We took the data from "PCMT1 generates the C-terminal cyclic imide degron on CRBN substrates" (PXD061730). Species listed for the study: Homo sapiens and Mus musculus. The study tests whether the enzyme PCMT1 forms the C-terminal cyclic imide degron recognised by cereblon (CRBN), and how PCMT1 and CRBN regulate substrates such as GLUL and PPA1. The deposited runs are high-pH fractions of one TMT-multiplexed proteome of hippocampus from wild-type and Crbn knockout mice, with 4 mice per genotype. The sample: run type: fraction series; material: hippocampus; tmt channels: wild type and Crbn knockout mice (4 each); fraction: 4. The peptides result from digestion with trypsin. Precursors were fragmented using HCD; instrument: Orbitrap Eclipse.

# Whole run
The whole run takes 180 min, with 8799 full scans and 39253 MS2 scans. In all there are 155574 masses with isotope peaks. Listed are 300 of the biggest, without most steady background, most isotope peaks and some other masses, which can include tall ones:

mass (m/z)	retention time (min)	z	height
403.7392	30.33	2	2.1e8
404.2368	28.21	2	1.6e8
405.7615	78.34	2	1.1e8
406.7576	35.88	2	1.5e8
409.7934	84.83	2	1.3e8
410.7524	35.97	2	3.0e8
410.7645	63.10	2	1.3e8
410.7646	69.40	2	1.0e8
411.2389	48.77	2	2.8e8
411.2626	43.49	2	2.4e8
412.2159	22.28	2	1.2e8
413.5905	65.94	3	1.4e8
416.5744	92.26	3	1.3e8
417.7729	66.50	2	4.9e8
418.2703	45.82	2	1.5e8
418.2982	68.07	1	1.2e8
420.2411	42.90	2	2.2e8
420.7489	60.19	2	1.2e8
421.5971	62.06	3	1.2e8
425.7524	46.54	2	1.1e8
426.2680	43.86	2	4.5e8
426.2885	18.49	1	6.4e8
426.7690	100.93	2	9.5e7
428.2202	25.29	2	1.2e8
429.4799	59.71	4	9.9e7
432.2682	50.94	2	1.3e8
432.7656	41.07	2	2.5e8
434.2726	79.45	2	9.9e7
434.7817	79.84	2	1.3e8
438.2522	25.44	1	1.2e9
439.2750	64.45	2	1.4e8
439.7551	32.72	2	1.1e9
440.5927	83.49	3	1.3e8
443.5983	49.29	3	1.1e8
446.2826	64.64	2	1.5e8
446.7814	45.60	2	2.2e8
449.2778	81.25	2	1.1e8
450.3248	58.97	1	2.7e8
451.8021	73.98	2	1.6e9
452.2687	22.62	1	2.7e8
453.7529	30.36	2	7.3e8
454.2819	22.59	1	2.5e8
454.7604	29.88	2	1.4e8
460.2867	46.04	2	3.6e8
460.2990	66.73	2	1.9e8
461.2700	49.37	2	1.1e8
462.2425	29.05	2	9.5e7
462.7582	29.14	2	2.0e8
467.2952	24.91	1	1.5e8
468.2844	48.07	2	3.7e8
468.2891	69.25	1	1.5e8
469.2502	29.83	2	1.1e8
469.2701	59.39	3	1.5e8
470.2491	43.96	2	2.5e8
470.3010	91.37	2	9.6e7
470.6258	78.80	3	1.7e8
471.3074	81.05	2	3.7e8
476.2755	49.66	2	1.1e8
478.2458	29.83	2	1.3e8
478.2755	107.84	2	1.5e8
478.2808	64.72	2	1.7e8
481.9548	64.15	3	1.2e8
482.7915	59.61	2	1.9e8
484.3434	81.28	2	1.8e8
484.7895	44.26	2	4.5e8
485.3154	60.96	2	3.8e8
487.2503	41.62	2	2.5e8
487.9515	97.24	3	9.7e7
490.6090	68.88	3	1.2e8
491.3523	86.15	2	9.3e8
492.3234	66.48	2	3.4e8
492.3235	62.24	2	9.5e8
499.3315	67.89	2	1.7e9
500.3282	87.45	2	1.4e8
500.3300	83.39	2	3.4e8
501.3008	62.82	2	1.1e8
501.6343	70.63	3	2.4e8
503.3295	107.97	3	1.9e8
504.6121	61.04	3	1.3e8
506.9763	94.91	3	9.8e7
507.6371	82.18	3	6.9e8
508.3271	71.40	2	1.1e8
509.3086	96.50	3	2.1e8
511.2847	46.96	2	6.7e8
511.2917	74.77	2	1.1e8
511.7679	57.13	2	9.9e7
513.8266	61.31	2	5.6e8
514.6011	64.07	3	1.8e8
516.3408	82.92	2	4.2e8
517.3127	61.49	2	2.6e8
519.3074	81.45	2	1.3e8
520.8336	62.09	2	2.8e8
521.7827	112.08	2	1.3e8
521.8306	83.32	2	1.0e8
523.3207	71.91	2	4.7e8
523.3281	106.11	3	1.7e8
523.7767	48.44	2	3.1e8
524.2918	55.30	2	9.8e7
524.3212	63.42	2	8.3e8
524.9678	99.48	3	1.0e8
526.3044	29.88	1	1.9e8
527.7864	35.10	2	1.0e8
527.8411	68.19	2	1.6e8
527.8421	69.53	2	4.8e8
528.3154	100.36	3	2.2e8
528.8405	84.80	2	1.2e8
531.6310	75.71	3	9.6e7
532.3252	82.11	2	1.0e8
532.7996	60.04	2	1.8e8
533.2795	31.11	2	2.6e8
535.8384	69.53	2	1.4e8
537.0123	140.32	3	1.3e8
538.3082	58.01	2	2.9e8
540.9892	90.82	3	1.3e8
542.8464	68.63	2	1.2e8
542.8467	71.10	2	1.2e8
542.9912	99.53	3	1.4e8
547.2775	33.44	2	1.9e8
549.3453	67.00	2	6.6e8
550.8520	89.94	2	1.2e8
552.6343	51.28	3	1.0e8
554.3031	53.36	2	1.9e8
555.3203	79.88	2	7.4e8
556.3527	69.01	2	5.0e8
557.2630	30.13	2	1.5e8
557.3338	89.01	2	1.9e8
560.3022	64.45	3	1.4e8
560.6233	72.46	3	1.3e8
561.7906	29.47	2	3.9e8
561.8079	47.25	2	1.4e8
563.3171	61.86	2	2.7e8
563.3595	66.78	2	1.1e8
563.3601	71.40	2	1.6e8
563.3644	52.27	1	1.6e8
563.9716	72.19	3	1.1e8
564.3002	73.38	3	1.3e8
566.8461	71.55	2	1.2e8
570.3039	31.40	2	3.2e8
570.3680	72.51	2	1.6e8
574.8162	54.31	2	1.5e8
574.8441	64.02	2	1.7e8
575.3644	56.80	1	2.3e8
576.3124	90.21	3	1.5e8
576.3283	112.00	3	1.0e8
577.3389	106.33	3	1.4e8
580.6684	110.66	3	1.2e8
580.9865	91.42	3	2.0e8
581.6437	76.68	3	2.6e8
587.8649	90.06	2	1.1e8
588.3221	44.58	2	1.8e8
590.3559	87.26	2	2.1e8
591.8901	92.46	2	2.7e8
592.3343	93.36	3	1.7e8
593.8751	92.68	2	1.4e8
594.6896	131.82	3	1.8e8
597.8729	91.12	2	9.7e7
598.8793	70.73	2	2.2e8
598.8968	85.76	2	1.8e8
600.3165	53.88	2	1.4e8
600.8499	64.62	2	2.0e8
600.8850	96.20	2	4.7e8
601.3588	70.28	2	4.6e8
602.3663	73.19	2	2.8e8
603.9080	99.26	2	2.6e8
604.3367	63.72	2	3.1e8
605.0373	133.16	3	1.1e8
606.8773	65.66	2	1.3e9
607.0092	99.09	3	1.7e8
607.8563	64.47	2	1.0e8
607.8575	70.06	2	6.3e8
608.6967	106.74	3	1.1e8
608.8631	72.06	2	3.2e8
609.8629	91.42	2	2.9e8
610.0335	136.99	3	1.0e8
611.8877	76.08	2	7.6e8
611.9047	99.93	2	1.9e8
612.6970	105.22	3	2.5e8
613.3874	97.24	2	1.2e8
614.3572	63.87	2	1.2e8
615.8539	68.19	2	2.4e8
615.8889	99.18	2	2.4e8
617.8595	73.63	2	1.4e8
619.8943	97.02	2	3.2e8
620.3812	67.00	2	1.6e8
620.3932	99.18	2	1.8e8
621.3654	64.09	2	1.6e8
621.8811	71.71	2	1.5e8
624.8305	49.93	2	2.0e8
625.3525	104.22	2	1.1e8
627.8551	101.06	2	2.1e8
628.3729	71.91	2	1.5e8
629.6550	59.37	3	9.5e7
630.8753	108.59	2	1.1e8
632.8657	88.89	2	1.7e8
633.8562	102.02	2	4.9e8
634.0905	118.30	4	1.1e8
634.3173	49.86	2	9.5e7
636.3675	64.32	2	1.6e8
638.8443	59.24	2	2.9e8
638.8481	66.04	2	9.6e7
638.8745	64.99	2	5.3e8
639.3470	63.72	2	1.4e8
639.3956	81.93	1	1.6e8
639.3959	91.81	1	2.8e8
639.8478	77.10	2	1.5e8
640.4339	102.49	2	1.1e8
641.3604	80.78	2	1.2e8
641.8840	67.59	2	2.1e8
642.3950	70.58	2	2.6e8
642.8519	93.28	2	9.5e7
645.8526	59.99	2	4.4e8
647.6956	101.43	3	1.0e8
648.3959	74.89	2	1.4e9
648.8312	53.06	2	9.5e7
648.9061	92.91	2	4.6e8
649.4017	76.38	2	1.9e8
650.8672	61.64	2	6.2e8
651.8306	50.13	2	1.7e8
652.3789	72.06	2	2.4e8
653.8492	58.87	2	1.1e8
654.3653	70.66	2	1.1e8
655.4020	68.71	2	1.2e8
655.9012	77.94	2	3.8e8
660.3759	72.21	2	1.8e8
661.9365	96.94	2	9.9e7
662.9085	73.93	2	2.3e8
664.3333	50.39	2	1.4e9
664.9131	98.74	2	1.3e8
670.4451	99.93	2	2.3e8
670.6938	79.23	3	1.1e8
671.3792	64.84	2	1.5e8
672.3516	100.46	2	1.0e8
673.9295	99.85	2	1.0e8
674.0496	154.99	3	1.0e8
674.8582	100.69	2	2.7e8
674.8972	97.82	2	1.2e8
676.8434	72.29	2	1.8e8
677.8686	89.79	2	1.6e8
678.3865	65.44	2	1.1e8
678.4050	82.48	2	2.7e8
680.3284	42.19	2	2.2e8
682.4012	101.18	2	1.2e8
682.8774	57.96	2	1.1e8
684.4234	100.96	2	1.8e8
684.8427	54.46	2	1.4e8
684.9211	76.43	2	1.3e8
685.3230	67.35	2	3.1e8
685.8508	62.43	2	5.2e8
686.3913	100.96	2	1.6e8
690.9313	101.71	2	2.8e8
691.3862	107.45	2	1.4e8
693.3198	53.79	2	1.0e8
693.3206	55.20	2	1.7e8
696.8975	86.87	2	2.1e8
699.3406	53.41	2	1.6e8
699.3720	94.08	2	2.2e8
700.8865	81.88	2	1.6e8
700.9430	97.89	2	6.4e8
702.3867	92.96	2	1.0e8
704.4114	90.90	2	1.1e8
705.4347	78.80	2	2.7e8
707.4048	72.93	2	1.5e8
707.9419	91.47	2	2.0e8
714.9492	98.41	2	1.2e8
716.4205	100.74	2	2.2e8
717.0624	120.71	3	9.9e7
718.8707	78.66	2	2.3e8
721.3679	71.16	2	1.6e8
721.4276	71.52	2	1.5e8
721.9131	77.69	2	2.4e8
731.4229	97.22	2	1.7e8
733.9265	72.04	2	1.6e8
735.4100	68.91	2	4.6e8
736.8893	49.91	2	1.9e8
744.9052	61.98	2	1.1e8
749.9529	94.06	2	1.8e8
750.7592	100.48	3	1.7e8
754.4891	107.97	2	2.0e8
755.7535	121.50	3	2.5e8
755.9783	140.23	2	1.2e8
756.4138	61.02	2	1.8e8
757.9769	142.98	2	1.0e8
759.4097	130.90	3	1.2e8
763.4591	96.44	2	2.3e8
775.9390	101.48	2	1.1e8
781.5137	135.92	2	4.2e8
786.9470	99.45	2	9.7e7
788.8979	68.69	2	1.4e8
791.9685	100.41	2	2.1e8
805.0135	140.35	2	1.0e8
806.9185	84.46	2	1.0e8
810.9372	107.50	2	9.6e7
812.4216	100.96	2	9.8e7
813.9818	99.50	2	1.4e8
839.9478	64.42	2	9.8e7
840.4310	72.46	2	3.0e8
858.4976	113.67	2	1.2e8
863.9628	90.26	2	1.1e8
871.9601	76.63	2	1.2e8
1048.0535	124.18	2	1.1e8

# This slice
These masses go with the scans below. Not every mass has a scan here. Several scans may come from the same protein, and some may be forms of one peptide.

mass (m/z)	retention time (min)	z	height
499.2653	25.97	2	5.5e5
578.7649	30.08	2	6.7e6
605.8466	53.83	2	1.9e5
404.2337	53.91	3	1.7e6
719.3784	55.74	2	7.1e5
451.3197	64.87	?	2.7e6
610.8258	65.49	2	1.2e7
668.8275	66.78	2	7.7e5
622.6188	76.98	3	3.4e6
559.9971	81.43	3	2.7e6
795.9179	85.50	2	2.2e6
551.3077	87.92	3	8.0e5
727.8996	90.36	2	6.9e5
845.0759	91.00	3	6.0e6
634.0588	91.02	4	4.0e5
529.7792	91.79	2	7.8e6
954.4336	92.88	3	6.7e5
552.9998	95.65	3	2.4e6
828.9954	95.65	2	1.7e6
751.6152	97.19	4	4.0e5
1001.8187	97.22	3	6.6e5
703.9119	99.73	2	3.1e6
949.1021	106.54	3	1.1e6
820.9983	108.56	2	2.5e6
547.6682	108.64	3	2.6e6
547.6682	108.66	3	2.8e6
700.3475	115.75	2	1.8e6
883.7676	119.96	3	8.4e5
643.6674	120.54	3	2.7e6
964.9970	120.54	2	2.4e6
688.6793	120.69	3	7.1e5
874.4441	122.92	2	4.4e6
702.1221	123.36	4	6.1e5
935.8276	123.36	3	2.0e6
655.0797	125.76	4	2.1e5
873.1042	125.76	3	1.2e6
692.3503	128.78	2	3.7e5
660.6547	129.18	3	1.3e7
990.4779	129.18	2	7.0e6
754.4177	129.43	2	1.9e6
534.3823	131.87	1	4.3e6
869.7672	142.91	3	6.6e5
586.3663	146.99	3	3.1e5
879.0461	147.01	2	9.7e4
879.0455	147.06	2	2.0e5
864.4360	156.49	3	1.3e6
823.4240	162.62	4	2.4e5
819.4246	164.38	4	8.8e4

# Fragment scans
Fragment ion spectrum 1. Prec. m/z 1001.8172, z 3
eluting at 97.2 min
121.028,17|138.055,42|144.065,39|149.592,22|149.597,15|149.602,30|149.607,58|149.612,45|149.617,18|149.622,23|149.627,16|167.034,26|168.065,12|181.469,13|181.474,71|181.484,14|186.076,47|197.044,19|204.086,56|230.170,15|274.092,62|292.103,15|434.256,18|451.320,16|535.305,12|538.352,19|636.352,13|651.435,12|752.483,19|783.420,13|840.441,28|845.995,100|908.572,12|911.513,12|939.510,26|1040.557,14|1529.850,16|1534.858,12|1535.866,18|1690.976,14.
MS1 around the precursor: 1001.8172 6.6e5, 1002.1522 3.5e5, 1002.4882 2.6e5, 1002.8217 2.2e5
Potential peptides:
1) (+304.21)-ETTFGVTLSK(+304.21), carrying O-linked sugar of composition HexNAc2Hex2NeuAc2 (+1312.455 Da) at an undetermined site, 0.90
Explained peaks:
mz,ion
846.00,Y0²⁺
274.09,ox NeuAc-H2O
204.09,ox HexNAc
186.08,ox HexNAc-H2O
138.06,ox HexNAc fragment
144.07,ox HexNAc fragment
840.44,b5
939.51,b6
538.35,y2
752.48,y4
434.26,b1
451.32,y1
292.10,ox NeuAc
1040.56,b7
1690.98,Y0
636.35,b3
783.42,b4
911.51,a6
535.31,b2
651.44,y3
168.07,ox HexNAc-2H2O
908.57,y6

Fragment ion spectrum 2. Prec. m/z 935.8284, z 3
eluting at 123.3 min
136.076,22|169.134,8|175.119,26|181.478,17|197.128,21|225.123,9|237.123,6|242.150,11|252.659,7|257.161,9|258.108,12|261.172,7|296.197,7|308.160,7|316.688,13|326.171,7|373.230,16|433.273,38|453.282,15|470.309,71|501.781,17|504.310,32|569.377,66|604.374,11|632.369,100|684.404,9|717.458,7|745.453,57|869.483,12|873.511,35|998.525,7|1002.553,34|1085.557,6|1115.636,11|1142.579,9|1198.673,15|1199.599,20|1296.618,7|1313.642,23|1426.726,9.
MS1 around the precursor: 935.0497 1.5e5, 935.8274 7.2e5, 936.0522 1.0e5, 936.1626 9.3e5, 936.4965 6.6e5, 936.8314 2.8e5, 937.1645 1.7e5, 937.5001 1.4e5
Potential peptides:
1) (+304.21)-QAQLQELTYLNGGSENADVPVVR, 0.99
Explained peaks:
mz,ion
632.37,b3
470.31,y4
569.38,y5
745.45,b4
433.27,b1
873.51,b5
1002.55,b6
504.31,b2
175.12,y1
1313.64,y13
136.08,imm. Y
197.13,VP internal
1199.60,y12
1198.67,b8-H2O
453.28,y4-NH3
258.11,QE internal
869.48,y8
1115.64,b7
242.15,QL internal
604.37,a3
257.16,y2-NH3
1426.73,y14
1142.58,y11
684.40,y6
169.13,VP-CO internal
1296.62,y13-NH3
296.20,VPV internal
717.46,a4
998.53,y9
1085.56,y10

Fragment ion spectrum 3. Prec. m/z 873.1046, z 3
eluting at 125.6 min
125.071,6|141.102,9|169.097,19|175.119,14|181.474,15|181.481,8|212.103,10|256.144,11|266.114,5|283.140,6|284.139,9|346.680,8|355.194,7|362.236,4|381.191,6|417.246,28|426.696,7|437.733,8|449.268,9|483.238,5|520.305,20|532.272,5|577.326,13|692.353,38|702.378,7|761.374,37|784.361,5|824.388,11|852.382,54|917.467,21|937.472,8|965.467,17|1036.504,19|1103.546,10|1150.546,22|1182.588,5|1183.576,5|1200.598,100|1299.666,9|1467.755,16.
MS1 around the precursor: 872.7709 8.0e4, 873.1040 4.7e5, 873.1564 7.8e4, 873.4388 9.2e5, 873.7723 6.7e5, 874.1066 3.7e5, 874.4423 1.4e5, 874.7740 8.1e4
Potential peptides:
1) (+304.21)-GSAGDC(+57.02)LANPAVPWSQGIDIER, 0.99
Explained peaks:
mz,ion
1200.60,y10
852.38,b6
692.35,b5
417.25,y3
1150.55,b9
917.47,y8
520.31,b3
1036.50,b8
169.10,PA internal
965.47,b7
1467.76,y13
175.12,y1
577.33,b4
256.14,PW-CO internal
824.39,a6
1103.55,y9
212.10,NP internal
449.27,b2
1299.67,y11
284.14,PW internal
141.10,PA-CO internal
937.47,a7
702.38,y6
283.14,ANP internal
1183.58,y10-NH3
532.27,y4
1182.59,y10-H2O
362.24,b1

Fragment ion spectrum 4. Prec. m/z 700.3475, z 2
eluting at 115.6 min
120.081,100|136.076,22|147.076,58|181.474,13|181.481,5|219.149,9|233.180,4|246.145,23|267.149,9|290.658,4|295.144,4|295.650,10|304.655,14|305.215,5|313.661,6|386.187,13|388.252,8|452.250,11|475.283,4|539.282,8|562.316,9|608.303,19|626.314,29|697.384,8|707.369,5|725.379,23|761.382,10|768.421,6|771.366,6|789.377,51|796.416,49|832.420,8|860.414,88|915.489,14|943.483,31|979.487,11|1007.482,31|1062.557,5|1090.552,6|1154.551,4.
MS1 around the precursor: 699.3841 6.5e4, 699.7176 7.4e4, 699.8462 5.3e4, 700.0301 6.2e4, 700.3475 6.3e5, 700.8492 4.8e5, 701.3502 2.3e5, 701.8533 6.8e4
Potential peptides:
1) (+304.21)-M(+15.99)SSYAFFVQ, 0.99
Explained peaks:
mz,ion
120.08,imm. F
860.41,b5
147.08,y1
789.38,b4
796.42,b5-CH4SO
943.48,b6-CH4SO
1007.48,b6
626.31,b3
725.38,b4-CH4SO
246.15,y2
136.08,imm. Y
608.30,b3-H2O
979.49,a6
452.25,b1
761.38,a4
562.32,b3-CH4SO
267.15,FF-CO internal
832.42,a5
539.28,b2
771.37,b4-H2O
1090.55,b7-CH4SO
305.22,cleaved tag
295.14,FF internal
475.28,b2-CH4SO
1154.55,b7

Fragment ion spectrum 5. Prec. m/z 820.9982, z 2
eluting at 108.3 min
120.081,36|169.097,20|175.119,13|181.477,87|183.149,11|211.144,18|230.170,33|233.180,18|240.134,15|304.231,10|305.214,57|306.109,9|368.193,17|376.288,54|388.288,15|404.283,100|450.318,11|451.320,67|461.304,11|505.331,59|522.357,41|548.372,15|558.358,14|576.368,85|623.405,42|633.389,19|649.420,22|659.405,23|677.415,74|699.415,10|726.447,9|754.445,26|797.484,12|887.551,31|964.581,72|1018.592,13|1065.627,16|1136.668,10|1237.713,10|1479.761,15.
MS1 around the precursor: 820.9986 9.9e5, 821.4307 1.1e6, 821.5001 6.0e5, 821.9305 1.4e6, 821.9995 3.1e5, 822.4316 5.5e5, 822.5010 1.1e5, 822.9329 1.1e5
Potential peptides:
1) (+304.21)-VTATPLMTAK(+304.21), 0.99
Explained peaks:
mz,ion
404.28,b1
576.37,b3
677.42,b4
964.58,y6
451.32,y1
505.33,b2
305.21,cleaved tag
376.29,a1
623.41,y3
522.36,y2
887.55,b6
754.45,y4
659.41,b4-H2O
649.42,a4
211.14,PL internal
1065.63,y7
548.37,a3
558.36,b3-H2O
1018.59,b7
183.15,PL-CO internal
1237.71,y9
1136.67,y8

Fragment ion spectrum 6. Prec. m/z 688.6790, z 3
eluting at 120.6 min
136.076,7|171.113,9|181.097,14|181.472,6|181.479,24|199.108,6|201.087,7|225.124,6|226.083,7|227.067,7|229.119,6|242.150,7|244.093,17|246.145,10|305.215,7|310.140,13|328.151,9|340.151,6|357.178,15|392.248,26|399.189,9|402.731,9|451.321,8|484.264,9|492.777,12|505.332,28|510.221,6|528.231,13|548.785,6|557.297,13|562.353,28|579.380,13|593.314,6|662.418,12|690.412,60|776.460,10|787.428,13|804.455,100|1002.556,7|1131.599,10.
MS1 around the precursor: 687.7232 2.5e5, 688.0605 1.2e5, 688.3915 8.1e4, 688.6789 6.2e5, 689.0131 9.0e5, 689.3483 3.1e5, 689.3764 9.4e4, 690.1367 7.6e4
Potential peptides:
1) (+304.21)-SLGQNPTEAELQDMIN, 0.99
Explained peaks:
mz,ion
804.46,b5
690.41,b4
505.33,b2
562.35,b3
392.25,b1
244.09,QD internal
357.18,LQD internal
181.10,PT-H2O internal
310.14,PTE-H2O internal
787.43,b5-NH3
528.23,PTEAE internal
662.42,a4
776.46,a5
246.15,y2
1131.60,b8
328.15,PTE internal
399.19,PTEA internal
171.11,LG internal
242.15,LQ internal
201.09,EA internal
305.22,cleaved tag
1002.56,b7
229.12,y2-NH3
199.11,PT internal

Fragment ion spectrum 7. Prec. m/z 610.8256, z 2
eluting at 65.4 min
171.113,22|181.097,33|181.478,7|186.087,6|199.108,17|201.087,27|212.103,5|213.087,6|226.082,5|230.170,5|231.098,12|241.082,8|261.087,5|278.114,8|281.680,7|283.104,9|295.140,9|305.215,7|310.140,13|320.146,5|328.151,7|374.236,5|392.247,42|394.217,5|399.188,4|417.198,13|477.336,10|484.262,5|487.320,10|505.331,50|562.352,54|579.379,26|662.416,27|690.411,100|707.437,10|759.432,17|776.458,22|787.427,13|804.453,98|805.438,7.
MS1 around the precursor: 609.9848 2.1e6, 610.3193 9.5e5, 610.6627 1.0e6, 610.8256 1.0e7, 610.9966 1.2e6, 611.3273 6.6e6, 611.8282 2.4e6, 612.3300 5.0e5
Against scan 6, the neutral mass is about 843.38 Da lighter. Recurring here: scan 6's b1, b2, b3, b4 and b5.
Potential peptides:
1) (+304.21)-SLGQNPTEA, 0.99
Explained peaks:
mz,ion
690.41,b4
804.45,b5
562.35,b3
505.33,b2
392.25,b1
181.10,PT-H2O internal
201.09,y2-H2O
662.42,a4
776.46,a5
171.11,LG internal
199.11,PT internal
787.43,b5-NH3
310.14,PTE-H2O internal
417.20,y4
231.10,TE internal
487.32,b2-H2O
477.34,a2
328.15,PTE internal
305.22,cleaved tag
213.09,TE-H2O internal
186.09,GQ internal
212.10,NP internal
320.15,y3
399.19,y4-H2O

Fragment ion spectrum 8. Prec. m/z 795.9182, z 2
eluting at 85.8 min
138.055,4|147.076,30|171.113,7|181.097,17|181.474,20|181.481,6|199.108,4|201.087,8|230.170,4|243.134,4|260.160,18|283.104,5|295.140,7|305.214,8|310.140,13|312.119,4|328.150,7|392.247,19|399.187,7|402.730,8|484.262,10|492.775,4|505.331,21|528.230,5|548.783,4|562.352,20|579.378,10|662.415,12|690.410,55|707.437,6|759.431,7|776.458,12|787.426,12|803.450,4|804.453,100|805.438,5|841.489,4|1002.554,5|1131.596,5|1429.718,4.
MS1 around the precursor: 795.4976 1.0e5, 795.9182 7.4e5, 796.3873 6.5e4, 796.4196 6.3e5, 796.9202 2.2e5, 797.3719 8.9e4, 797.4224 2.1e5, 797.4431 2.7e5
Compared with scan 7, this peptide measures about 370.19 Da heavier. The peaks in common include that scan's b1, b2, b3, b4 and b5.
Potential peptides:
1) (+304.21)-SLGQNPTEAELQ, 0.99
Explained peaks:
mz,ion
804.45,b5
690.41,b4
147.08,y1
505.33,b2
562.35,b3
392.25,b1
260.16,y2
181.10,PT-H2O internal
310.14,PTE-H2O internal
787.43,b5-NH3
776.46,a5
662.42,a4
201.09,EA internal
305.21,cleaved tag
399.19,PTEA internal
171.11,LG internal
328.15,PTE internal
1131.60,b8
528.23,PTEAE internal
1002.55,b7
243.13,y2-NH3
199.11,PT internal

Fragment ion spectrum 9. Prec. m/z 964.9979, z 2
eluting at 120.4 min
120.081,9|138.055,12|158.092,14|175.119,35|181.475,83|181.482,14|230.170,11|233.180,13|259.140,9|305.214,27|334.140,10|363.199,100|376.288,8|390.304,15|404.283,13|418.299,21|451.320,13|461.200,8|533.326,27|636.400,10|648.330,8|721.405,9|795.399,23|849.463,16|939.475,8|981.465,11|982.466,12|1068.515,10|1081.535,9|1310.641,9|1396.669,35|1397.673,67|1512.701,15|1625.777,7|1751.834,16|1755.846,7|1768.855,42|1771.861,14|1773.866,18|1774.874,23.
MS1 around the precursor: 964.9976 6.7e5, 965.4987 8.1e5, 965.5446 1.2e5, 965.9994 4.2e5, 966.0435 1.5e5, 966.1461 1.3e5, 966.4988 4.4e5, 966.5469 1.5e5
Potential peptides:
1) (+304.21)-LDSTQVGEFLGDSTR, 0.99
Explained peaks:
mz,ion
363.20,y3
175.12,y1
1396.67,y13
305.21,cleaved tag
533.33,b2
795.40,y7
418.30,b1
849.46,b5
390.30,a1
158.09,y1-NH3
982.47,y9 isotope
981.47,y9
334.14,GEF internal
120.08,imm. F
259.14,y2-NH3
721.41,b4
648.33,y6
461.20,y4-NH3

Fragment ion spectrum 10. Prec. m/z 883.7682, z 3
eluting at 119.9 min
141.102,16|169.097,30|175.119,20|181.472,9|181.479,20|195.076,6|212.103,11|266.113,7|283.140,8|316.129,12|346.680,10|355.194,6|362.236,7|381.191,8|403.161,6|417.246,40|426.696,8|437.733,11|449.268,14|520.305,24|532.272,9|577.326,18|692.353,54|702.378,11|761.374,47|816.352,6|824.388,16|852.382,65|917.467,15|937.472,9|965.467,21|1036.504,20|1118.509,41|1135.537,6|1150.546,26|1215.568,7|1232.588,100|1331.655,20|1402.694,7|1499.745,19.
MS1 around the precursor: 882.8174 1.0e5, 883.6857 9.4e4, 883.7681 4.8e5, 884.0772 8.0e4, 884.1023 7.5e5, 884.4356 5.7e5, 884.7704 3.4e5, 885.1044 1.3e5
Relative to scan 3, this peptide measures about 31.99 Da heavier. Shared peaks include that scan's b7, b8, b9, y1, y3, y4, y6 and y8. Moved by the same mass: scan 3's y9 to 1135.54, y10 to 1232.59, y11 to 1331.66, y13 to 1499.75.
Potential peptides:
1) (+304.21)-GSAGDC(+57.02)LANPAVPW(+31.99)SQGIDIER, 0.90
Explained peaks:
mz,ion
1232.59,y10
852.38,b6
692.35,b5
1118.51,y9-NH3
417.25,y3
169.10,PA internal
1150.55,b9
520.31,b3
965.47,b7
1331.66,y11
175.12,y1
1036.50,b8
1499.75,y13
577.33,b4
824.39,a6
141.10,PA-CO internal
917.47,y8
449.27,b2
316.13,PW(+31.99) internal
702.38,y6
212.10,NP internal
937.47,a7
532.27,y4
283.14,ANP internal
362.24,b1
1402.69,y12
1215.57,y10-NH3
1135.54,y9
403.16,PW(+31.99)S internal

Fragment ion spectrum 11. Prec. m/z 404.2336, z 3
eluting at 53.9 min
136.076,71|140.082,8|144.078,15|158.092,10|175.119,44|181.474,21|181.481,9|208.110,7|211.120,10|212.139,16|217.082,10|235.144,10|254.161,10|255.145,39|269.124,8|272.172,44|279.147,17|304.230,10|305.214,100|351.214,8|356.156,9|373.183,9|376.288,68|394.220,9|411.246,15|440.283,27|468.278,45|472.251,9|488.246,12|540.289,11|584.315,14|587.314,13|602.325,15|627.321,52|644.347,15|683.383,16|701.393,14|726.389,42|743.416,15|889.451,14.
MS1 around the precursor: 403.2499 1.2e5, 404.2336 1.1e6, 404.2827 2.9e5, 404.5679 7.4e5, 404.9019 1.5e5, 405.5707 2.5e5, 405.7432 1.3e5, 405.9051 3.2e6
Potential peptides:
1) (+304.21)-YVSERPR, 0.99
Explained peaks:
mz,ion
305.21,cleaved tag
136.08,imm. Y
627.32,y5-NH3
468.28,b1
272.17,y2
175.12,y1
726.39,y6-NH3
255.15,y2-NH3
440.28,a1
743.42,y6
644.35,y5
411.25,y3-NH3
540.29,y4-NH3
158.09,y1-NH3
254.16,y2-H2O
217.08,SE internal
373.18,SER internal
472.25,VSER internal

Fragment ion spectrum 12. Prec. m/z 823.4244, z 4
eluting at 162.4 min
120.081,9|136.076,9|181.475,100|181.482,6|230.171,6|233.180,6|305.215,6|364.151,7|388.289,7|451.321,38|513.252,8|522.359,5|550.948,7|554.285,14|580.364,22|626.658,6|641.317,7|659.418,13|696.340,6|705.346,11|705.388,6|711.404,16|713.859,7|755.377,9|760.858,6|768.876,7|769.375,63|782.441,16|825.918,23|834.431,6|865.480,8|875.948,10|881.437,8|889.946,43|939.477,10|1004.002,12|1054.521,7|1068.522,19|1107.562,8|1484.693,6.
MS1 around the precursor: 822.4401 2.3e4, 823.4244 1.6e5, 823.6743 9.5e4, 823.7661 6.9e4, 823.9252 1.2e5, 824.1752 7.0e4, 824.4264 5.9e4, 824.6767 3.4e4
Potential peptides:
1) (+304.21)-REDSLSDSSQQLQVEELLM(+15.99)AMEK(+304.21), 0.99
Explained peaks:
mz,ion
769.38,b11²⁺
889.95,b13²⁺
451.32,y1
825.92,b12²⁺
580.36,y2
1068.52,b16²⁺
782.44,y4
711.40,y3
554.29,b7²⁺
1004.00,b15²⁺
705.35,b10²⁺
939.48,b14²⁺
1107.56,b7
865.48,y5-CH4SO
881.44,b13-NH3²⁺
641.32,b9²⁺
760.86,b11-NH3²⁺
305.22,cleaved tag
696.34,b10-H2O²⁺
705.39,b3

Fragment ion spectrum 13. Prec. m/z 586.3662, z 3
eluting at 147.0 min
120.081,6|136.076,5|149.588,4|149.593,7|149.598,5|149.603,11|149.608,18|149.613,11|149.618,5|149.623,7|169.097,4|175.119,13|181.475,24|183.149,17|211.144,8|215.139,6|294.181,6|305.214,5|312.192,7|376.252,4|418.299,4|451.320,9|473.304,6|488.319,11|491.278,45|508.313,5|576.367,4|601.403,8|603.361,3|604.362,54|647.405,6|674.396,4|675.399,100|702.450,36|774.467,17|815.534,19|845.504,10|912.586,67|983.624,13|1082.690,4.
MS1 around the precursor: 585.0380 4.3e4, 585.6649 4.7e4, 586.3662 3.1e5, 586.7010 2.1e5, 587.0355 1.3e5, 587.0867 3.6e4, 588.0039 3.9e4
Potential peptides:
1) (+304.21)-ADIAVAPLTITLVR, 0.99
Explained peaks:
mz,ion
675.40,b4
912.59,y8
604.36,b3
491.28,b2
702.45,y6
815.53,y7
183.15,PL-CO internal
774.47,b5
983.62,y9
175.12,y1
488.32,y4
845.50,b6
211.14,PL internal
601.40,y5
312.19,PLT internal
215.14,LT internal
294.18,PLT-H2O internal
647.41,a4
305.21,cleaved tag
376.25,b1
576.37,a3
1082.69,y10
169.10,AP internal

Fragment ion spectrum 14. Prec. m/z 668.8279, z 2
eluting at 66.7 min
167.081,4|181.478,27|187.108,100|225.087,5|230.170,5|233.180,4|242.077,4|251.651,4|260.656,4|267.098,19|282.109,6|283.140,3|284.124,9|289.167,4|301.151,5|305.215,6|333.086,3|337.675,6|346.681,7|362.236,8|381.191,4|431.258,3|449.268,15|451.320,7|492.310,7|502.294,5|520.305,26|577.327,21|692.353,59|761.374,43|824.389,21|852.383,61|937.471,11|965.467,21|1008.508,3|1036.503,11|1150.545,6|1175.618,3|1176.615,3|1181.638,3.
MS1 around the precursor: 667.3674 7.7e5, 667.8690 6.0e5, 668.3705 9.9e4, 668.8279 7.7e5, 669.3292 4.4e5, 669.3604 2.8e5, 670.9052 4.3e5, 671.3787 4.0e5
Compared with scan 3, the neutral mass is about 1280.65 Da lighter. Recurring here: scan 3's b2, b3, b4, b5, b6, b7, b8 and b9. Shifted by that mass: that scan's y13 to 187.11 (y2 here).
Potential peptides:
1) (+304.21)-GSAGDC(+57.02)LANPA, 0.99
Explained peaks:
mz,ion
187.11,y2
852.38,b6
692.35,b5
520.31,b3
577.33,b4
965.47,b7
824.39,a6
449.27,b2
937.47,a7
1036.50,b8
284.12,y3-NH3
362.24,b1
492.31,a3
1150.55,b9
305.22,cleaved tag
301.15,y3
502.29,b3-H2O
333.09,GDC(+57.02) internal
431.26,b2-H2O
1008.51,a8
283.14,y3-H2O

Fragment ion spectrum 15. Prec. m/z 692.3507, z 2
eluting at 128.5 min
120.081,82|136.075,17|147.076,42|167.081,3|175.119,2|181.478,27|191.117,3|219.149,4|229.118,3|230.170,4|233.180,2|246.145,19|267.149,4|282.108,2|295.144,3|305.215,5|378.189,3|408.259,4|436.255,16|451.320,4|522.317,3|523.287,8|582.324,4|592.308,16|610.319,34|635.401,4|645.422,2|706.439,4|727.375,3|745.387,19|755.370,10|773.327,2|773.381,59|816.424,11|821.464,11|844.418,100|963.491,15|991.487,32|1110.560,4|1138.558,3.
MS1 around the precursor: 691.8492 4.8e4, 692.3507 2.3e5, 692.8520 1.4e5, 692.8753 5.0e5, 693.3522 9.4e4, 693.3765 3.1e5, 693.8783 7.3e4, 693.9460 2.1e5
Compared with scan 4, the neutral mass is about 15.99 Da lighter. Recurring here: that scan's y1 and y2. Moved by the same mass: that scan's b1 to 436.26, b2 to 523.29, b3 to 610.32, b4 to 773.38, b5 to 844.42.
Potential peptides:
1) (+304.21)-MSSYAFFVQ, 0.99
Explained peaks:
mz,ion
844.42,b5
120.08,imm. F
773.38,b4
147.08,y1
610.32,b3
991.49,b6
745.39,a4
246.15,y2
136.08,imm. Y
436.26,b1
592.31,b3-H2O
963.49,a6
816.42,a5
755.37,b4-H2O
523.29,b2
305.22,cleaved tag
267.15,FF-CO internal
1110.56,a7
408.26,a1
582.32,a3
229.12,y2-NH3
295.14,FF internal
1138.56,b7

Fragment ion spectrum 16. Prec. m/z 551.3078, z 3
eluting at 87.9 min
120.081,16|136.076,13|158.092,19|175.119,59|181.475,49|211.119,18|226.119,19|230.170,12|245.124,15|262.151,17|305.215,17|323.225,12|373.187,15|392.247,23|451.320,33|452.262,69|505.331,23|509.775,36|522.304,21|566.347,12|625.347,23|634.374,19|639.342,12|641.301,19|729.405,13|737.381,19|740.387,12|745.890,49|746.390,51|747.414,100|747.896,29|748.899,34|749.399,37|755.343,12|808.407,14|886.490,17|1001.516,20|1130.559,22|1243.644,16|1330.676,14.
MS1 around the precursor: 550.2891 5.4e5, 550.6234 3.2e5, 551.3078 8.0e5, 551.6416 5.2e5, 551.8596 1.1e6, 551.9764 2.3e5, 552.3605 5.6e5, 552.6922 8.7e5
Potential peptides:
1) (+304.21)-SLEDRPQFISR, 0.99
Explained peaks:
mz,ion
747.41,y6
452.26,y7²⁺
175.12,y1
749.40,b4
509.78,y8²⁺
505.33,b2
392.25,b1
1130.56,y9-NH3
522.30,y4
1001.52,y8-NH3
226.12,PQ internal
634.37,b3
158.09,y1-NH3
262.15,y2
305.22,cleaved tag
886.49,y7-NH3
120.08,imm. F
1243.64,y10-NH3
245.12,y2-NH3
373.19,PQF internal
729.41,y6-H2O
639.34,b8²⁺

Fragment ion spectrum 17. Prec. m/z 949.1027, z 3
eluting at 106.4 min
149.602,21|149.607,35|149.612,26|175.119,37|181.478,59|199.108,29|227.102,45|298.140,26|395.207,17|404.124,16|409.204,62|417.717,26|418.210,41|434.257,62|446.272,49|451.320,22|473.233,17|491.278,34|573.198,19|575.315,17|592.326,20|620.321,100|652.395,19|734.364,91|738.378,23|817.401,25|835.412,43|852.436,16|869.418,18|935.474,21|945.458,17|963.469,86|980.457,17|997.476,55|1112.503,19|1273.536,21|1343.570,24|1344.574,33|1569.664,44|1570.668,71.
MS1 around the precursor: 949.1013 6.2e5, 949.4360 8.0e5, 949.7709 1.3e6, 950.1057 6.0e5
Potential peptides:
1) (+304.21)-EGENTQIAEPEAC(+57.02)DQMYESLAR, 0.99
Explained peaks:
mz,ion
620.32,b3
734.36,b4
963.47,b6
1570.67,y13 isotope
434.26,b1
997.48,y8
446.27,y4
227.10,EP internal
1569.66,y13
835.41,b5
175.12,y1
491.28,b2
1344.57,y11 isotope
199.11,EP-CO internal
298.14,AEP internal
817.40,b5-H2O
1343.57,y11
738.38,y6
935.47,a6
592.33,a3
573.20,PEAC(+57.02)D internal
1112.50,y9
869.42,y7
575.32,y5
980.46,y8-NH3
945.46,b6-H2O
404.12,C(+57.02)DQ internal

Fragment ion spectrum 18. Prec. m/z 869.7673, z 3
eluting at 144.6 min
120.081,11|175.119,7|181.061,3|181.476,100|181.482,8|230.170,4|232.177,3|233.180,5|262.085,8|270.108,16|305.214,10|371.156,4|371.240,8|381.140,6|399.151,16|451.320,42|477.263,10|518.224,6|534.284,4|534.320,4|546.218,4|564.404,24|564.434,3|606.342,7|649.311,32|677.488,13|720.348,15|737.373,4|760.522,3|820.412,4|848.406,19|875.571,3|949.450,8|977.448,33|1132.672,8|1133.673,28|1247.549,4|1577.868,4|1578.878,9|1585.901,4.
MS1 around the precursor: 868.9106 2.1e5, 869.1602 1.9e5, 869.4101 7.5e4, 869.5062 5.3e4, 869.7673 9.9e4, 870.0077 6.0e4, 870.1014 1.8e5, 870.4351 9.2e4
Potential peptides:
1) (+304.21)-GDGDAQEPGDEFFNM(+15.99)LIK(+304.21), 0.98
Explained peaks:
mz,ion
451.32,y1
977.45,b7
649.31,b4
564.40,y2
848.41,b6
399.15,EPGD internal
270.11,PGD internal
720.35,b5
677.49,y3
120.08,imm. F
477.26,b2
305.21,cleaved tag
262.09,NM(+15.99) internal
949.45,a7
546.22,PGDEF internal
534.28,b3
820.41,a6
760.52,y4-CH4SO

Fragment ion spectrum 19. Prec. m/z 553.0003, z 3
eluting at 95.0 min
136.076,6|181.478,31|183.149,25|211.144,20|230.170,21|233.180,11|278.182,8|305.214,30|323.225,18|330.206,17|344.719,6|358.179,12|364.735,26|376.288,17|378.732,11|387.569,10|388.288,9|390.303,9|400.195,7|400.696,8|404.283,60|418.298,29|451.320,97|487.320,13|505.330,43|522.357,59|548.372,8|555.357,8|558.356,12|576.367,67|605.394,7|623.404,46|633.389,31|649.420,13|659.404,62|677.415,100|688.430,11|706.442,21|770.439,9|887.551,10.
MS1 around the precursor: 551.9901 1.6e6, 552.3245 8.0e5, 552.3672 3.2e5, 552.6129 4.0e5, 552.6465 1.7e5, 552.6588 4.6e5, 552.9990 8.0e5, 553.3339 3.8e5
Compared with scan 5, this peptide measures about 16.00 Da heavier. Recurring here: that scan's b1, b2, b3, b4, b6, y1, y2 and y3. Shifted by that mass: that scan's y4 to 770.44.
Potential peptides:
1) (+304.21)-VTATPLM(+15.99)TAK(+304.21), 0.99
Explained peaks:
mz,ion
677.42,b4
451.32,y1
576.37,b3
659.40,b4-H2O
404.28,b1
522.36,y2
623.40,y3
505.33,b2
305.21,cleaved tag
183.15,PL-CO internal
706.44,y4-CH4SO
211.14,PL internal
376.29,a1
487.32,b2-H2O
649.42,a4
358.18,PLM(+15.99) internal
558.36,b3-H2O
887.55,b6
770.44,y4
548.37,a3
605.39,y3-H2O

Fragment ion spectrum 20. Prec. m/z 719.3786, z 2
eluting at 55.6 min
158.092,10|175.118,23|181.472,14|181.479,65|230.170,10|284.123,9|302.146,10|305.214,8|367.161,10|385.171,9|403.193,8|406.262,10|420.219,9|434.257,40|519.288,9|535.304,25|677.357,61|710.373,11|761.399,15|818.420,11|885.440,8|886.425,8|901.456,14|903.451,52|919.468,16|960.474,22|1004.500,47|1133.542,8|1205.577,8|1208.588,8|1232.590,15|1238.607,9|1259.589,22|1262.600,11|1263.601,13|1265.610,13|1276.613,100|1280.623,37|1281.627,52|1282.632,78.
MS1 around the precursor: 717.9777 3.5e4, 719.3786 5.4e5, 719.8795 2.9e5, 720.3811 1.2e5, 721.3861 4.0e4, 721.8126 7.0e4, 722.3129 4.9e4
Potential peptides:
1) (+304.21)-ETPEGTVTSGR, 0.99
Explained peaks:
mz,ion
677.36,y7
903.45,y9
1004.50,y10
434.26,b1
535.30,b2
175.12,y1
919.47,b6
761.40,b4
901.46,b6-H2O
710.37,p-H2O²⁺
818.42,b5
406.26,a1
158.09,y1-NH3
302.15,y3-NH3
420.22,y4
284.12,PEG internal
385.17,TPEG internal
519.29,y5
885.44,y9-H2O
886.43,y9-NH3
305.21,cleaved tag
403.19,y4-NH3

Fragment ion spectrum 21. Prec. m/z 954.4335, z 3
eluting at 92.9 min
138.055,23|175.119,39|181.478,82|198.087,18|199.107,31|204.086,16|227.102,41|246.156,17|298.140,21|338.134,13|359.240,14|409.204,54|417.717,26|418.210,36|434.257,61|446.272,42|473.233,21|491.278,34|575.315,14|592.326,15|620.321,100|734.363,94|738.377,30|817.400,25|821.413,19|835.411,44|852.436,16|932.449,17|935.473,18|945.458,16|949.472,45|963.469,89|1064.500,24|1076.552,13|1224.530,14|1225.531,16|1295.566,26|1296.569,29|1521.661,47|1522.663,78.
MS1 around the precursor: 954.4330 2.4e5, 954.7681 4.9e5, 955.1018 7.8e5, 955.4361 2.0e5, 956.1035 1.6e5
Against scan 17, the neutral mass is about 15.99 Da heavier. Shared peaks include scan 17's b3, b4, b5, b6, y1, y4, y5 and y6.
Potential peptides:
1) (+304.21)-EGENTQIAEPEAC(+57.02)DQM(+15.99)YESLAR, 0.99
Explained peaks:
mz,ion
620.32,b3
734.36,b4
963.47,b6
1522.66,y13-CH4SO isotope
434.26,b1
1521.66,y13-CH4SO
949.47,y8-CH4SO
835.41,b5
446.27,y4
227.10,EP internal
175.12,y1
491.28,b2
199.11,EP-CO internal
738.38,y6
1296.57,y11-CH4SO isotope
1295.57,y11-CH4SO
817.40,b5-H2O
1064.50,y9-CH4SO
298.14,AEP internal
821.41,y7-CH4SO
935.47,a6
246.16,y2
1225.53,y10-CH4SO isotope
945.46,b6-H2O
592.33,a3
1224.53,y10-CH4SO
359.24,y3
575.32,y5
1076.55,b7

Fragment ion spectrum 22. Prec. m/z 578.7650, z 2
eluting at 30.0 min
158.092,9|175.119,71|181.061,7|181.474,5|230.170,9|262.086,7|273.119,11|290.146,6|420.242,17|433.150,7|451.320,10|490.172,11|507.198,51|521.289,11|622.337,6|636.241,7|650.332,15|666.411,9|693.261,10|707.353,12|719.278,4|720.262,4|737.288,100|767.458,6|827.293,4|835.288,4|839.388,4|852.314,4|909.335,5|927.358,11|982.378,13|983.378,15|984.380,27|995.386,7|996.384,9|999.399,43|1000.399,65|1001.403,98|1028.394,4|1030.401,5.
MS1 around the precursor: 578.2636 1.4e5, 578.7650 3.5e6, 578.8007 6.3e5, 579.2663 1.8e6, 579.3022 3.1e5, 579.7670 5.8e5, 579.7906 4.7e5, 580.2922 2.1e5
Potential peptides:
1) (+304.21)-DTEGC(+57.02)DR, 0.99
Explained peaks:
mz,ion
737.29,y6
175.12,y1
507.20,y4
420.24,b1
650.33,b3
707.35,b4
490.17,y4-NH3
273.12,y2-NH3
521.29,b2
158.09,y1-NH3
636.24,y5
433.15,y3-NH3
290.15,y2
622.34,a3
719.28,y6-H2O
720.26,y6-NH3

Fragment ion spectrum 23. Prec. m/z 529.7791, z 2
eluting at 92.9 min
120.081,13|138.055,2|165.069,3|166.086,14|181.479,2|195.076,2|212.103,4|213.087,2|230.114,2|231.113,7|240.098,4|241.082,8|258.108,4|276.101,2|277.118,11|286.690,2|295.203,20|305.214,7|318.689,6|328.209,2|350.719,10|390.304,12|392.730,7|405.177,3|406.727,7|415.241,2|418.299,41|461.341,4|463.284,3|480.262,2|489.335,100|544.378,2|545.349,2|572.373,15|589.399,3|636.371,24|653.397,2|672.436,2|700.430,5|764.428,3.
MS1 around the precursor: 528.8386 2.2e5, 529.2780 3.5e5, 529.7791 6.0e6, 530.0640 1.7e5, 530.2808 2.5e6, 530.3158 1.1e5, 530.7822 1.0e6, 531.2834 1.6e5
Potential peptides: no peptide assigned

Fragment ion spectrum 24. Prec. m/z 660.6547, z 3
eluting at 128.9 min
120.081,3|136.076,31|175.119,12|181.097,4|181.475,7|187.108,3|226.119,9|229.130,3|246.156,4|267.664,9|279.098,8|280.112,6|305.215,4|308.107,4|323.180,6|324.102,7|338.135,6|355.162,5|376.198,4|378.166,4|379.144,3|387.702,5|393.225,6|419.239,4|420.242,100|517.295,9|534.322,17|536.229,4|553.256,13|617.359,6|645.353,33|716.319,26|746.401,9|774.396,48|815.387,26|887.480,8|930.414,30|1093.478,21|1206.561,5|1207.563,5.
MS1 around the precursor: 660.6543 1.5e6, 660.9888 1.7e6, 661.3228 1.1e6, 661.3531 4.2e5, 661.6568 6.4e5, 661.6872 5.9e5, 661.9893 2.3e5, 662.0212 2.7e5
Potential peptides:
1) (+304.21)-DPQELYDVYC(+57.02)FAR, 0.99
Explained peaks:
mz,ion
420.24,b1
774.40,b4
645.35,b3
136.08,imm. Y
930.41,y7
815.39,y6
716.32,y5
1093.48,y8
553.26,y4
175.12,y1
746.40,a4
226.12,PQ internal
517.30,b2
887.48,b5
279.10,YD internal
324.10,YC(+57.02) internal
280.11,C(+57.02)F-CO internal
393.23,y3
617.36,a3
1207.56,y9 isotope
355.16,PQE internal
1206.56,y9
378.17,YDV internal
536.23,y4-NH3
376.20,y3-NH3
308.11,C(+57.02)F internal
246.16,y2
305.22,cleaved tag
120.08,imm. F
229.13,y2-NH3
379.14,C(+57.02)FA internal

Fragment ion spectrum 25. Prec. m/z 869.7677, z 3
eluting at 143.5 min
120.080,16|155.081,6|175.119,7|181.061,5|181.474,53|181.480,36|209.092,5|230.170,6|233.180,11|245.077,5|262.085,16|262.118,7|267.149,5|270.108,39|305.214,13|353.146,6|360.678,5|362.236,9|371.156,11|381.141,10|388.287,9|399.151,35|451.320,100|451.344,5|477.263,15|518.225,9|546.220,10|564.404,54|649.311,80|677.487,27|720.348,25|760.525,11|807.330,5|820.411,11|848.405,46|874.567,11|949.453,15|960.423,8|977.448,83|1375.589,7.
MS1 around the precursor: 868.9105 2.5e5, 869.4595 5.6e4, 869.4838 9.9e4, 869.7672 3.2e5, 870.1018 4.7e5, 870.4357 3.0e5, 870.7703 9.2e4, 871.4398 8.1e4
Same precursor as scan 18. The peaks in common include scan 18's b2, b4, b5, b6, b7, y1, y2 and y3.
Potential peptides:
1) (+304.21)-GDGDAQEPGDEFFNM(+15.99)LIK(+304.21), 0.99
Explained peaks:
mz,ion
451.32,y1
977.45,b7
649.31,b4
564.40,y2
848.41,b6
270.11,PGD internal
399.15,EPGD internal
677.49,y3
720.35,b5
262.09,NM(+15.99) internal
120.08,imm. F
477.26,b2
949.45,a7
305.21,cleaved tag
760.53,y4-CH4SO
874.57,y5-CH4SO
820.41,a6
546.22,PGDEF internal
362.24,b1
960.42,b7-NH3
1375.59,b11
262.12,FN internal
155.08,PG internal
245.08,DE internal

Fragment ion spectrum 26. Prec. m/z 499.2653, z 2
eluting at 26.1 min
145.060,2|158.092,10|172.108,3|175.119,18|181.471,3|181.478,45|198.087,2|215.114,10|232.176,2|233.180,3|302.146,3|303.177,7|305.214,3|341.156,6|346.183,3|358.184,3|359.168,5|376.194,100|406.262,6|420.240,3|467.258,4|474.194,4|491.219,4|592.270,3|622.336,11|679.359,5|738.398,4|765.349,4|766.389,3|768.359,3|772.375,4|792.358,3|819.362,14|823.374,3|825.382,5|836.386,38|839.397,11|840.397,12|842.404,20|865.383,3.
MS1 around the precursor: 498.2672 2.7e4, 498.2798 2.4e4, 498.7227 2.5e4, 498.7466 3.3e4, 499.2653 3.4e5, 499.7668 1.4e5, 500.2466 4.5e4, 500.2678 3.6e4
Potential peptides:
1) (+304.21)-TTDGSGR, 0.99
Explained peaks:
mz,ion
376.19,y4
175.12,y1
622.34,b3
158.09,y1-NH3
215.11,y2-NH3
406.26,b1
359.17,y4-NH3
679.36,b4
738.40,a5
491.22,y5
474.19,y5-NH3
305.21,cleaved tag
358.18,y4-H2O
766.39,b5
592.27,y6
302.15,y3-NH3
145.06,GS internal

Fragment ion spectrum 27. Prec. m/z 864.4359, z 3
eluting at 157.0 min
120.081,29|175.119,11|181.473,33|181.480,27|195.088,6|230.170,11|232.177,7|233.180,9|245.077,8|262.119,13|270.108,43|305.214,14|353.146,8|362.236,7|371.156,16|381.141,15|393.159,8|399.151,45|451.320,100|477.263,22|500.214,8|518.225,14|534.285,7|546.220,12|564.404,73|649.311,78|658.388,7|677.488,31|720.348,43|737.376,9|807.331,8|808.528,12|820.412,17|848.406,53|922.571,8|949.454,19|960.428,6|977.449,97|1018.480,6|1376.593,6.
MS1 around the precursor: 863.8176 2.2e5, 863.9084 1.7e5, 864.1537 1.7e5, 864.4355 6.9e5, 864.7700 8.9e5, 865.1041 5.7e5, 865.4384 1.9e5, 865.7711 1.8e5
Compared with scan 18, the neutral mass is about 15.99 Da lighter. The peaks in common include scan 18's b3, b4, b5, b6, b7, y1, y2 and y3.
Potential peptides:
1) (+304.21)-GDGDAQEPGDEFFNMLIK(+304.21), 0.99
Explained peaks:
mz,ion
451.32,y1
977.45,b7
649.31,b4
564.40,y2
848.41,b6
399.15,EPGD internal
720.35,b5
270.11,PGD internal
677.49,y3
120.08,imm. F
477.26,b2
949.45,a7
820.41,a6
305.21,cleaved tag
262.12,FN internal
808.53,y4
546.22,PGDEF internal
245.08,DE internal
922.57,y5
393.16,FNM internal
362.24,b1
534.29,b3
960.43,b7-NH3

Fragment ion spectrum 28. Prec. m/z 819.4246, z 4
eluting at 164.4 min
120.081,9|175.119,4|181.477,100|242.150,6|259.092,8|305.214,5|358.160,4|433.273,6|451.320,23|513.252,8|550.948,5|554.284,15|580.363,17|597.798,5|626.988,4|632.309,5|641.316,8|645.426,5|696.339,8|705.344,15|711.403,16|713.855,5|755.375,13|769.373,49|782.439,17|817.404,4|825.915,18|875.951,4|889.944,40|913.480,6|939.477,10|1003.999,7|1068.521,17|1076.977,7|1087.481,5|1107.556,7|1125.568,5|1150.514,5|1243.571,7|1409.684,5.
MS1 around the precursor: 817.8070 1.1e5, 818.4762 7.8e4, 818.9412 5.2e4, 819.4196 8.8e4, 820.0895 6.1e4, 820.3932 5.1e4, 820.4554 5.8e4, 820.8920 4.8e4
Relative to scan 12, this peptide measures about 16.00 Da lighter. Shared peaks include that scan's b13²⁺, b14²⁺, b15²⁺, b16²⁺, y1, y2, y3 and y4.
Potential peptides:
1) (+304.21)-REDSLSDSSQQLQVEELLMAMEK(+304.21), 0.99
Explained peaks:
mz,ion
769.37,b11²⁺
889.94,b13²⁺
451.32,y1
825.92,b12²⁺
782.44,y4
1068.52,b16²⁺
580.36,y2
711.40,y3
554.28,b7²⁺
705.34,b10²⁺
939.48,b14²⁺
259.09,EE internal
696.34,b10-H2O²⁺
641.32,b9²⁺
1004.00,b15²⁺
1107.56,b7
913.48,y5
242.15,QL internal
632.31,b9-H2O²⁺
1409.68,b10
597.80,b8²⁺
305.21,cleaved tag
358.16,VEE internal
817.40,b12-NH3²⁺

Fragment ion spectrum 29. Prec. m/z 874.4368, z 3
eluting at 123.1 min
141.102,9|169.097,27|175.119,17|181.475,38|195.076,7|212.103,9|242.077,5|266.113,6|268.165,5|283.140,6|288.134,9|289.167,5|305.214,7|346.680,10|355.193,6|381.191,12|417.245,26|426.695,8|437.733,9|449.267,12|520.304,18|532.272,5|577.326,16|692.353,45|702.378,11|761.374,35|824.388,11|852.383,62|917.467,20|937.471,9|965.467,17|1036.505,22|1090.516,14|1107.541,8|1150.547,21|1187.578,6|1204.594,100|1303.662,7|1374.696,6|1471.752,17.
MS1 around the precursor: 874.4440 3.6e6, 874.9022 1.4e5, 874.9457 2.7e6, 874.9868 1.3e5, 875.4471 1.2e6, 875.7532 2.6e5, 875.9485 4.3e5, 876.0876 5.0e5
Compared with scan 3, the neutral mass is about 4.00 Da heavier. Recurring here: scan 3's b7, b8, b9, y1, y3, y4, y6 and y8. Shifted by that mass: that scan's y9 to 1107.54, y10 to 1204.59, y11 to 1303.66, y13 to 1471.75.
Potential peptides:
1) (+304.21)-GSAGDC(+57.02)LANPAVPW(+3.99)SQGIDIER, 0.90
Explained peaks:
mz,ion
1204.59,y10
852.38,b6
692.35,b5
169.10,PA internal
417.25,y3
1036.51,b8
1150.55,b9
917.47,y8
520.30,b3
175.12,y1
1471.75,y13
965.47,b7
577.33,b4
1090.52,y9-NH3
449.27,b2
824.39,a6
702.38,y6
141.10,PA-CO internal
937.47,a7
212.10,NP internal
288.13,PW(+3.99) internal
1107.54,y9
305.21,cleaved tag
1303.66,y11
1187.58,y10-NH3
1374.70,y12
283.14,ANP internal
268.17,PAV internal
532.27,y4

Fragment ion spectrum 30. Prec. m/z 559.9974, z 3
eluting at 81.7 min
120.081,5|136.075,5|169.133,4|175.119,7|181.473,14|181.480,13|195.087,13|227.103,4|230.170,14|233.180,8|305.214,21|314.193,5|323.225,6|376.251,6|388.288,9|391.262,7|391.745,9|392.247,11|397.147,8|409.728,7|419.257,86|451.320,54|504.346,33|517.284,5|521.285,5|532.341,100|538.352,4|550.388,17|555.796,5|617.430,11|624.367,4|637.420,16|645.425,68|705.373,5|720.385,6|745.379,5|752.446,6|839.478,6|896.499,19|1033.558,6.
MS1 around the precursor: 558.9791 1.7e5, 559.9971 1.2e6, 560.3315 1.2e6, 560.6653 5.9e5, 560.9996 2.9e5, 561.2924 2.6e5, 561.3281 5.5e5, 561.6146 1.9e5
Potential peptides:
1) (+304.21)-NIIHGSDSVK(+304.21), 0.99
Explained peaks:
mz,ion
532.34,b2
419.26,b1
645.43,b3
451.32,y1
504.35,a2
305.21,cleaved tag
896.50,y6
550.39,y2
637.42,y3
195.09,HG internal
617.43,a3
391.75,b4²⁺
397.15,HGSD internal
391.26,a1
1033.56,y7
752.45,y4
839.48,y5
555.80,b8-H2O²⁺
517.28,y7²⁺
521.29,b7²⁺

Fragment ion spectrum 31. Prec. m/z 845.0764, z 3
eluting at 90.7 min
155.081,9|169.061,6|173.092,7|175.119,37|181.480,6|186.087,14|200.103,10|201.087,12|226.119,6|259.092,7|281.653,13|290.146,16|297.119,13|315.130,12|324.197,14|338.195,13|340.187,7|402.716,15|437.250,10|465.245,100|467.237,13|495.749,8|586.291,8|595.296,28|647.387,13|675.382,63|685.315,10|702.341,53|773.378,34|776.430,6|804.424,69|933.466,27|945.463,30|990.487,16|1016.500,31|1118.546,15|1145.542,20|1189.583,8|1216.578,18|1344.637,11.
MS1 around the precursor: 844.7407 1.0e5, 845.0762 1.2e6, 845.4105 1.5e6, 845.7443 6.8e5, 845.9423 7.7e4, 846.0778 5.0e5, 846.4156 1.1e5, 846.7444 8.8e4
Potential peptides:
1) (+304.21)-C(+57.02)PLEEGQAGAAEATAAPSVEDR, 0.99
Explained peaks:
mz,ion
465.25,b1
804.42,b4
675.38,b3
702.34,y6
175.12,y1
773.38,y7
1016.50,y10
945.46,y9
933.47,b5
1145.54,y11
1216.58,y12
290.15,y2
990.49,b6
1118.55,b7
186.09,GQ internal
297.12,EGQ-H2O internal
647.39,a3
315.13,EGQ internal
201.09,AE internal
1344.64,y14
200.10,QA internal
685.32,y6-NH3
437.25,a1
155.08,AT-H2O internal
1189.58,b8
340.19,PLE internal
259.09,EE internal
173.09,AT internal
776.43,a4

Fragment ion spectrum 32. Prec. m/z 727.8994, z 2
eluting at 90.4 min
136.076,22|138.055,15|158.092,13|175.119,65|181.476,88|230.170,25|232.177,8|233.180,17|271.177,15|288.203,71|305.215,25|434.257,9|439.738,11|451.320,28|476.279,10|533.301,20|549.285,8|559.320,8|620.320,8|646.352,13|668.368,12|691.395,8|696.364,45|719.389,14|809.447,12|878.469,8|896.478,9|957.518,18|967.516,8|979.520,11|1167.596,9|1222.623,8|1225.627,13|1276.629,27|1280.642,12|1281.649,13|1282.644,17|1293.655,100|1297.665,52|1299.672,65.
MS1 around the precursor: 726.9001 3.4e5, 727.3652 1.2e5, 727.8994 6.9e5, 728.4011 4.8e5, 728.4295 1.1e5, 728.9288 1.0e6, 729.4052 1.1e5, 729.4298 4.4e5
Potential peptides:
1) (+304.21)-GNGYISAAELR, 0.99
Explained peaks:
mz,ion
288.20,y2
175.12,y1
696.36,b4
305.22,cleaved tag
136.08,imm. Y
533.30,b3
271.18,y2-NH3
719.39,p-NH3²⁺
646.35,y6
158.09,y1-NH3
668.37,a4
809.45,b5
979.52,y9
476.28,b2
1167.60,b9
896.48,b6
559.32,y5
967.52,b7
878.47,b6-H2O

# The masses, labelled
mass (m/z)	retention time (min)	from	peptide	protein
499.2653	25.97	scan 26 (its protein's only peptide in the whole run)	(+304.21)-TTDGSGR	Gde1 (rests on one peptide)
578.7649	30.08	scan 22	(+304.21)-DTEGC(+57.02)DR	Ncan
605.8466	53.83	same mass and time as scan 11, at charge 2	(+304.21)-YVSERPR	Arfgef2
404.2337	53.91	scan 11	(+304.21)-YVSERPR	Arfgef2
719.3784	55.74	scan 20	(+304.21)-ETPEGTVTSGR	Myo9a
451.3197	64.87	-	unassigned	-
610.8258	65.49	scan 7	(+304.21)-SLGQNPTEA	Calm1 (or a close relative)
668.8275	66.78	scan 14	(+304.21)-GSAGDC(+57.02)LANPA	Gria3
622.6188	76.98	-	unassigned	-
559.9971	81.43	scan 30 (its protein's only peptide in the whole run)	(+304.21)-NIIHGSDSVK(+304.21)	NME2 (or a close relative) (rests on one peptide)
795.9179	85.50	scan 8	(+304.21)-SLGQNPTEAELQ	Calm1 (or a close relative)
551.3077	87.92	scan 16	(+304.21)-SLEDRPQFISR	Myo9a
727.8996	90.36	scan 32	(+304.21)-GNGYISAAELR	Calm1
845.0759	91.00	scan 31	(+304.21)-C(+57.02)PLEEGQAGAAEATAAPSVEDR	Gpsm1
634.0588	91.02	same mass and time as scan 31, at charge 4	(+304.21)-C(+57.02)PLEEGQAGAAEATAAPSVEDR	Gpsm1
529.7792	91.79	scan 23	unassigned	-
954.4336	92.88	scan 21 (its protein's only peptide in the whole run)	(+304.21)-EGENTQIAEPEAC(+57.02)DQM(+15.99)YESLAR	Uqcc2 (rests on one peptide)
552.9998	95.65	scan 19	(+304.21)-VTATPLM(+15.99)TAK(+304.21)	Tsr2
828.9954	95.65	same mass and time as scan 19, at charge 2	(+304.21)-VTATPLM(+15.99)TAK(+304.21)	Tsr2
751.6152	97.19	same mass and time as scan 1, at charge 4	(+304.21)-ETTFGVTLSK(+304.21) + O-linked sugar of composition HexNAc2Hex2NeuAc2 (+1312.455 Da) (site open)	Omg
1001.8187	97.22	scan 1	(+304.21)-ETTFGVTLSK(+304.21) plus O-linked sugar of composition HexNAc2Hex2NeuAc2 (+1312.455 Da), site not determined	Omg
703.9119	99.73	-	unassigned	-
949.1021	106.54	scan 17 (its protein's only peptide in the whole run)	(+304.21)-EGENTQIAEPEAC(+57.02)DQMYESLAR	Uqcc2 (rests on one peptide)
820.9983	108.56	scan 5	(+304.21)-VTATPLMTAK(+304.21)	Tsr2
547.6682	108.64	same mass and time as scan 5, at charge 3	(+304.21)-VTATPLMTAK(+304.21)	Tsr2
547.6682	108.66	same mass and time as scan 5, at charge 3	(+304.21)-VTATPLMTAK(+304.21)	Tsr2
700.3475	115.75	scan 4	(+304.21)-M(+15.99)SSYAFFVQ	Hmgb1 (or a close relative)
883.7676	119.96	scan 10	(+304.21)-GSAGDC(+57.02)LANPAVPW(+31.99)SQGIDIER	Gria3
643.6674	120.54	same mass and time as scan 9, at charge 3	(+304.21)-LDSTQVGEFLGDSTR	Arfgef2
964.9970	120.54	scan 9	(+304.21)-LDSTQVGEFLGDSTR	Arfgef2
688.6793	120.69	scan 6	(+304.21)-SLGQNPTEAELQDMIN	Calm1
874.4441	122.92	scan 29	(+304.21)-GSAGDC(+57.02)LANPAVPW(+3.99)SQGIDIER	Gria3
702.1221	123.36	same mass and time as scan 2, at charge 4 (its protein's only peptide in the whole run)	(+304.21)-QAQLQELTYLNGGSENADVPVVR	Khdrbs3 (rests on one peptide)
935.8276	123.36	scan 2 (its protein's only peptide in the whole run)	(+304.21)-QAQLQELTYLNGGSENADVPVVR	Khdrbs3 (rests on one peptide)
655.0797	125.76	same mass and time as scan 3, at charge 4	(+304.21)-GSAGDC(+57.02)LANPAVPWSQGIDIER	Gria3
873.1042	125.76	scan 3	(+304.21)-GSAGDC(+57.02)LANPAVPWSQGIDIER	Gria3
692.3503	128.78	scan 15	(+304.21)-MSSYAFFVQ	Hmgb1 (or a close relative)
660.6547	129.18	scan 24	(+304.21)-DPQELYDVYC(+57.02)FAR	Ncan
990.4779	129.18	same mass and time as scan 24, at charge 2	(+304.21)-DPQELYDVYC(+57.02)FAR	Ncan
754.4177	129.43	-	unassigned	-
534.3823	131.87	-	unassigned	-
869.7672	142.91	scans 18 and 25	(+304.21)-GDGDAQEPGDEFFNM(+15.99)LIK(+304.21)	Gpsm1
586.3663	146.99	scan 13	(+304.21)-ADIAVAPLTITLVR	Gria3
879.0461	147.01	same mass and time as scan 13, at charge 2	(+304.21)-ADIAVAPLTITLVR	Gria3
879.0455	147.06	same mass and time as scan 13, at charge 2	(+304.21)-ADIAVAPLTITLVR	Gria3
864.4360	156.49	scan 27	(+304.21)-GDGDAQEPGDEFFNMLIK(+304.21)	Gpsm1
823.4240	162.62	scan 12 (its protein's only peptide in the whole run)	(+304.21)-REDSLSDSSQQLQVEELLM(+15.99)AMEK(+304.21)	Erc1 (rests on one peptide)
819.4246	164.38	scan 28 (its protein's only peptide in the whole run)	(+304.21)-REDSLSDSSQQLQVEELLMAMEK(+304.21)	Erc1 (rests on one peptide)

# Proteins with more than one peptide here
- Scans 3, 10, 13, 14 and 29: 3 peptides of Glutamate receptor 3 (Gria3, Q9Z2W9). These scans cover residues 329-350 and 496-509 of its 888 residues.
- Scans 6, 7, 8 and 32: 4 peptides of Calmodulin-1 (Calm1, P0DP26). These scans cover residues 39-54 and 97-107 of its 149 residues. 2 of the peptides could also come from a close relative.
- Scans 9 and 11: 2 peptides of Brefeldin A-inhibited guanine nucleotide-exchange protein 2 (Arfgef2, A2A5R2). These scans cover residues 695-709 and 1307-1313 of its 1792 residues.
- Scans 16 and 20: 2 peptides of Unconventional myosin-IXa (Myo9a, Q8C170). These scans cover residues 2474-2484 and 2508-2518 of its 2542 residues.
- Scans 18, 25, 27 and 31: 2 peptides of G-protein-signaling modulator 1 (Gpsm1, Q6IR34). These scans cover residues 513-534 and 586-603 of its 673 residues.
- Scans 22 and 24: 2 peptides of Neurocan core protein (Ncan, P55066). These scans cover residues 243-255 and 1036-1042 of its 1268 residues.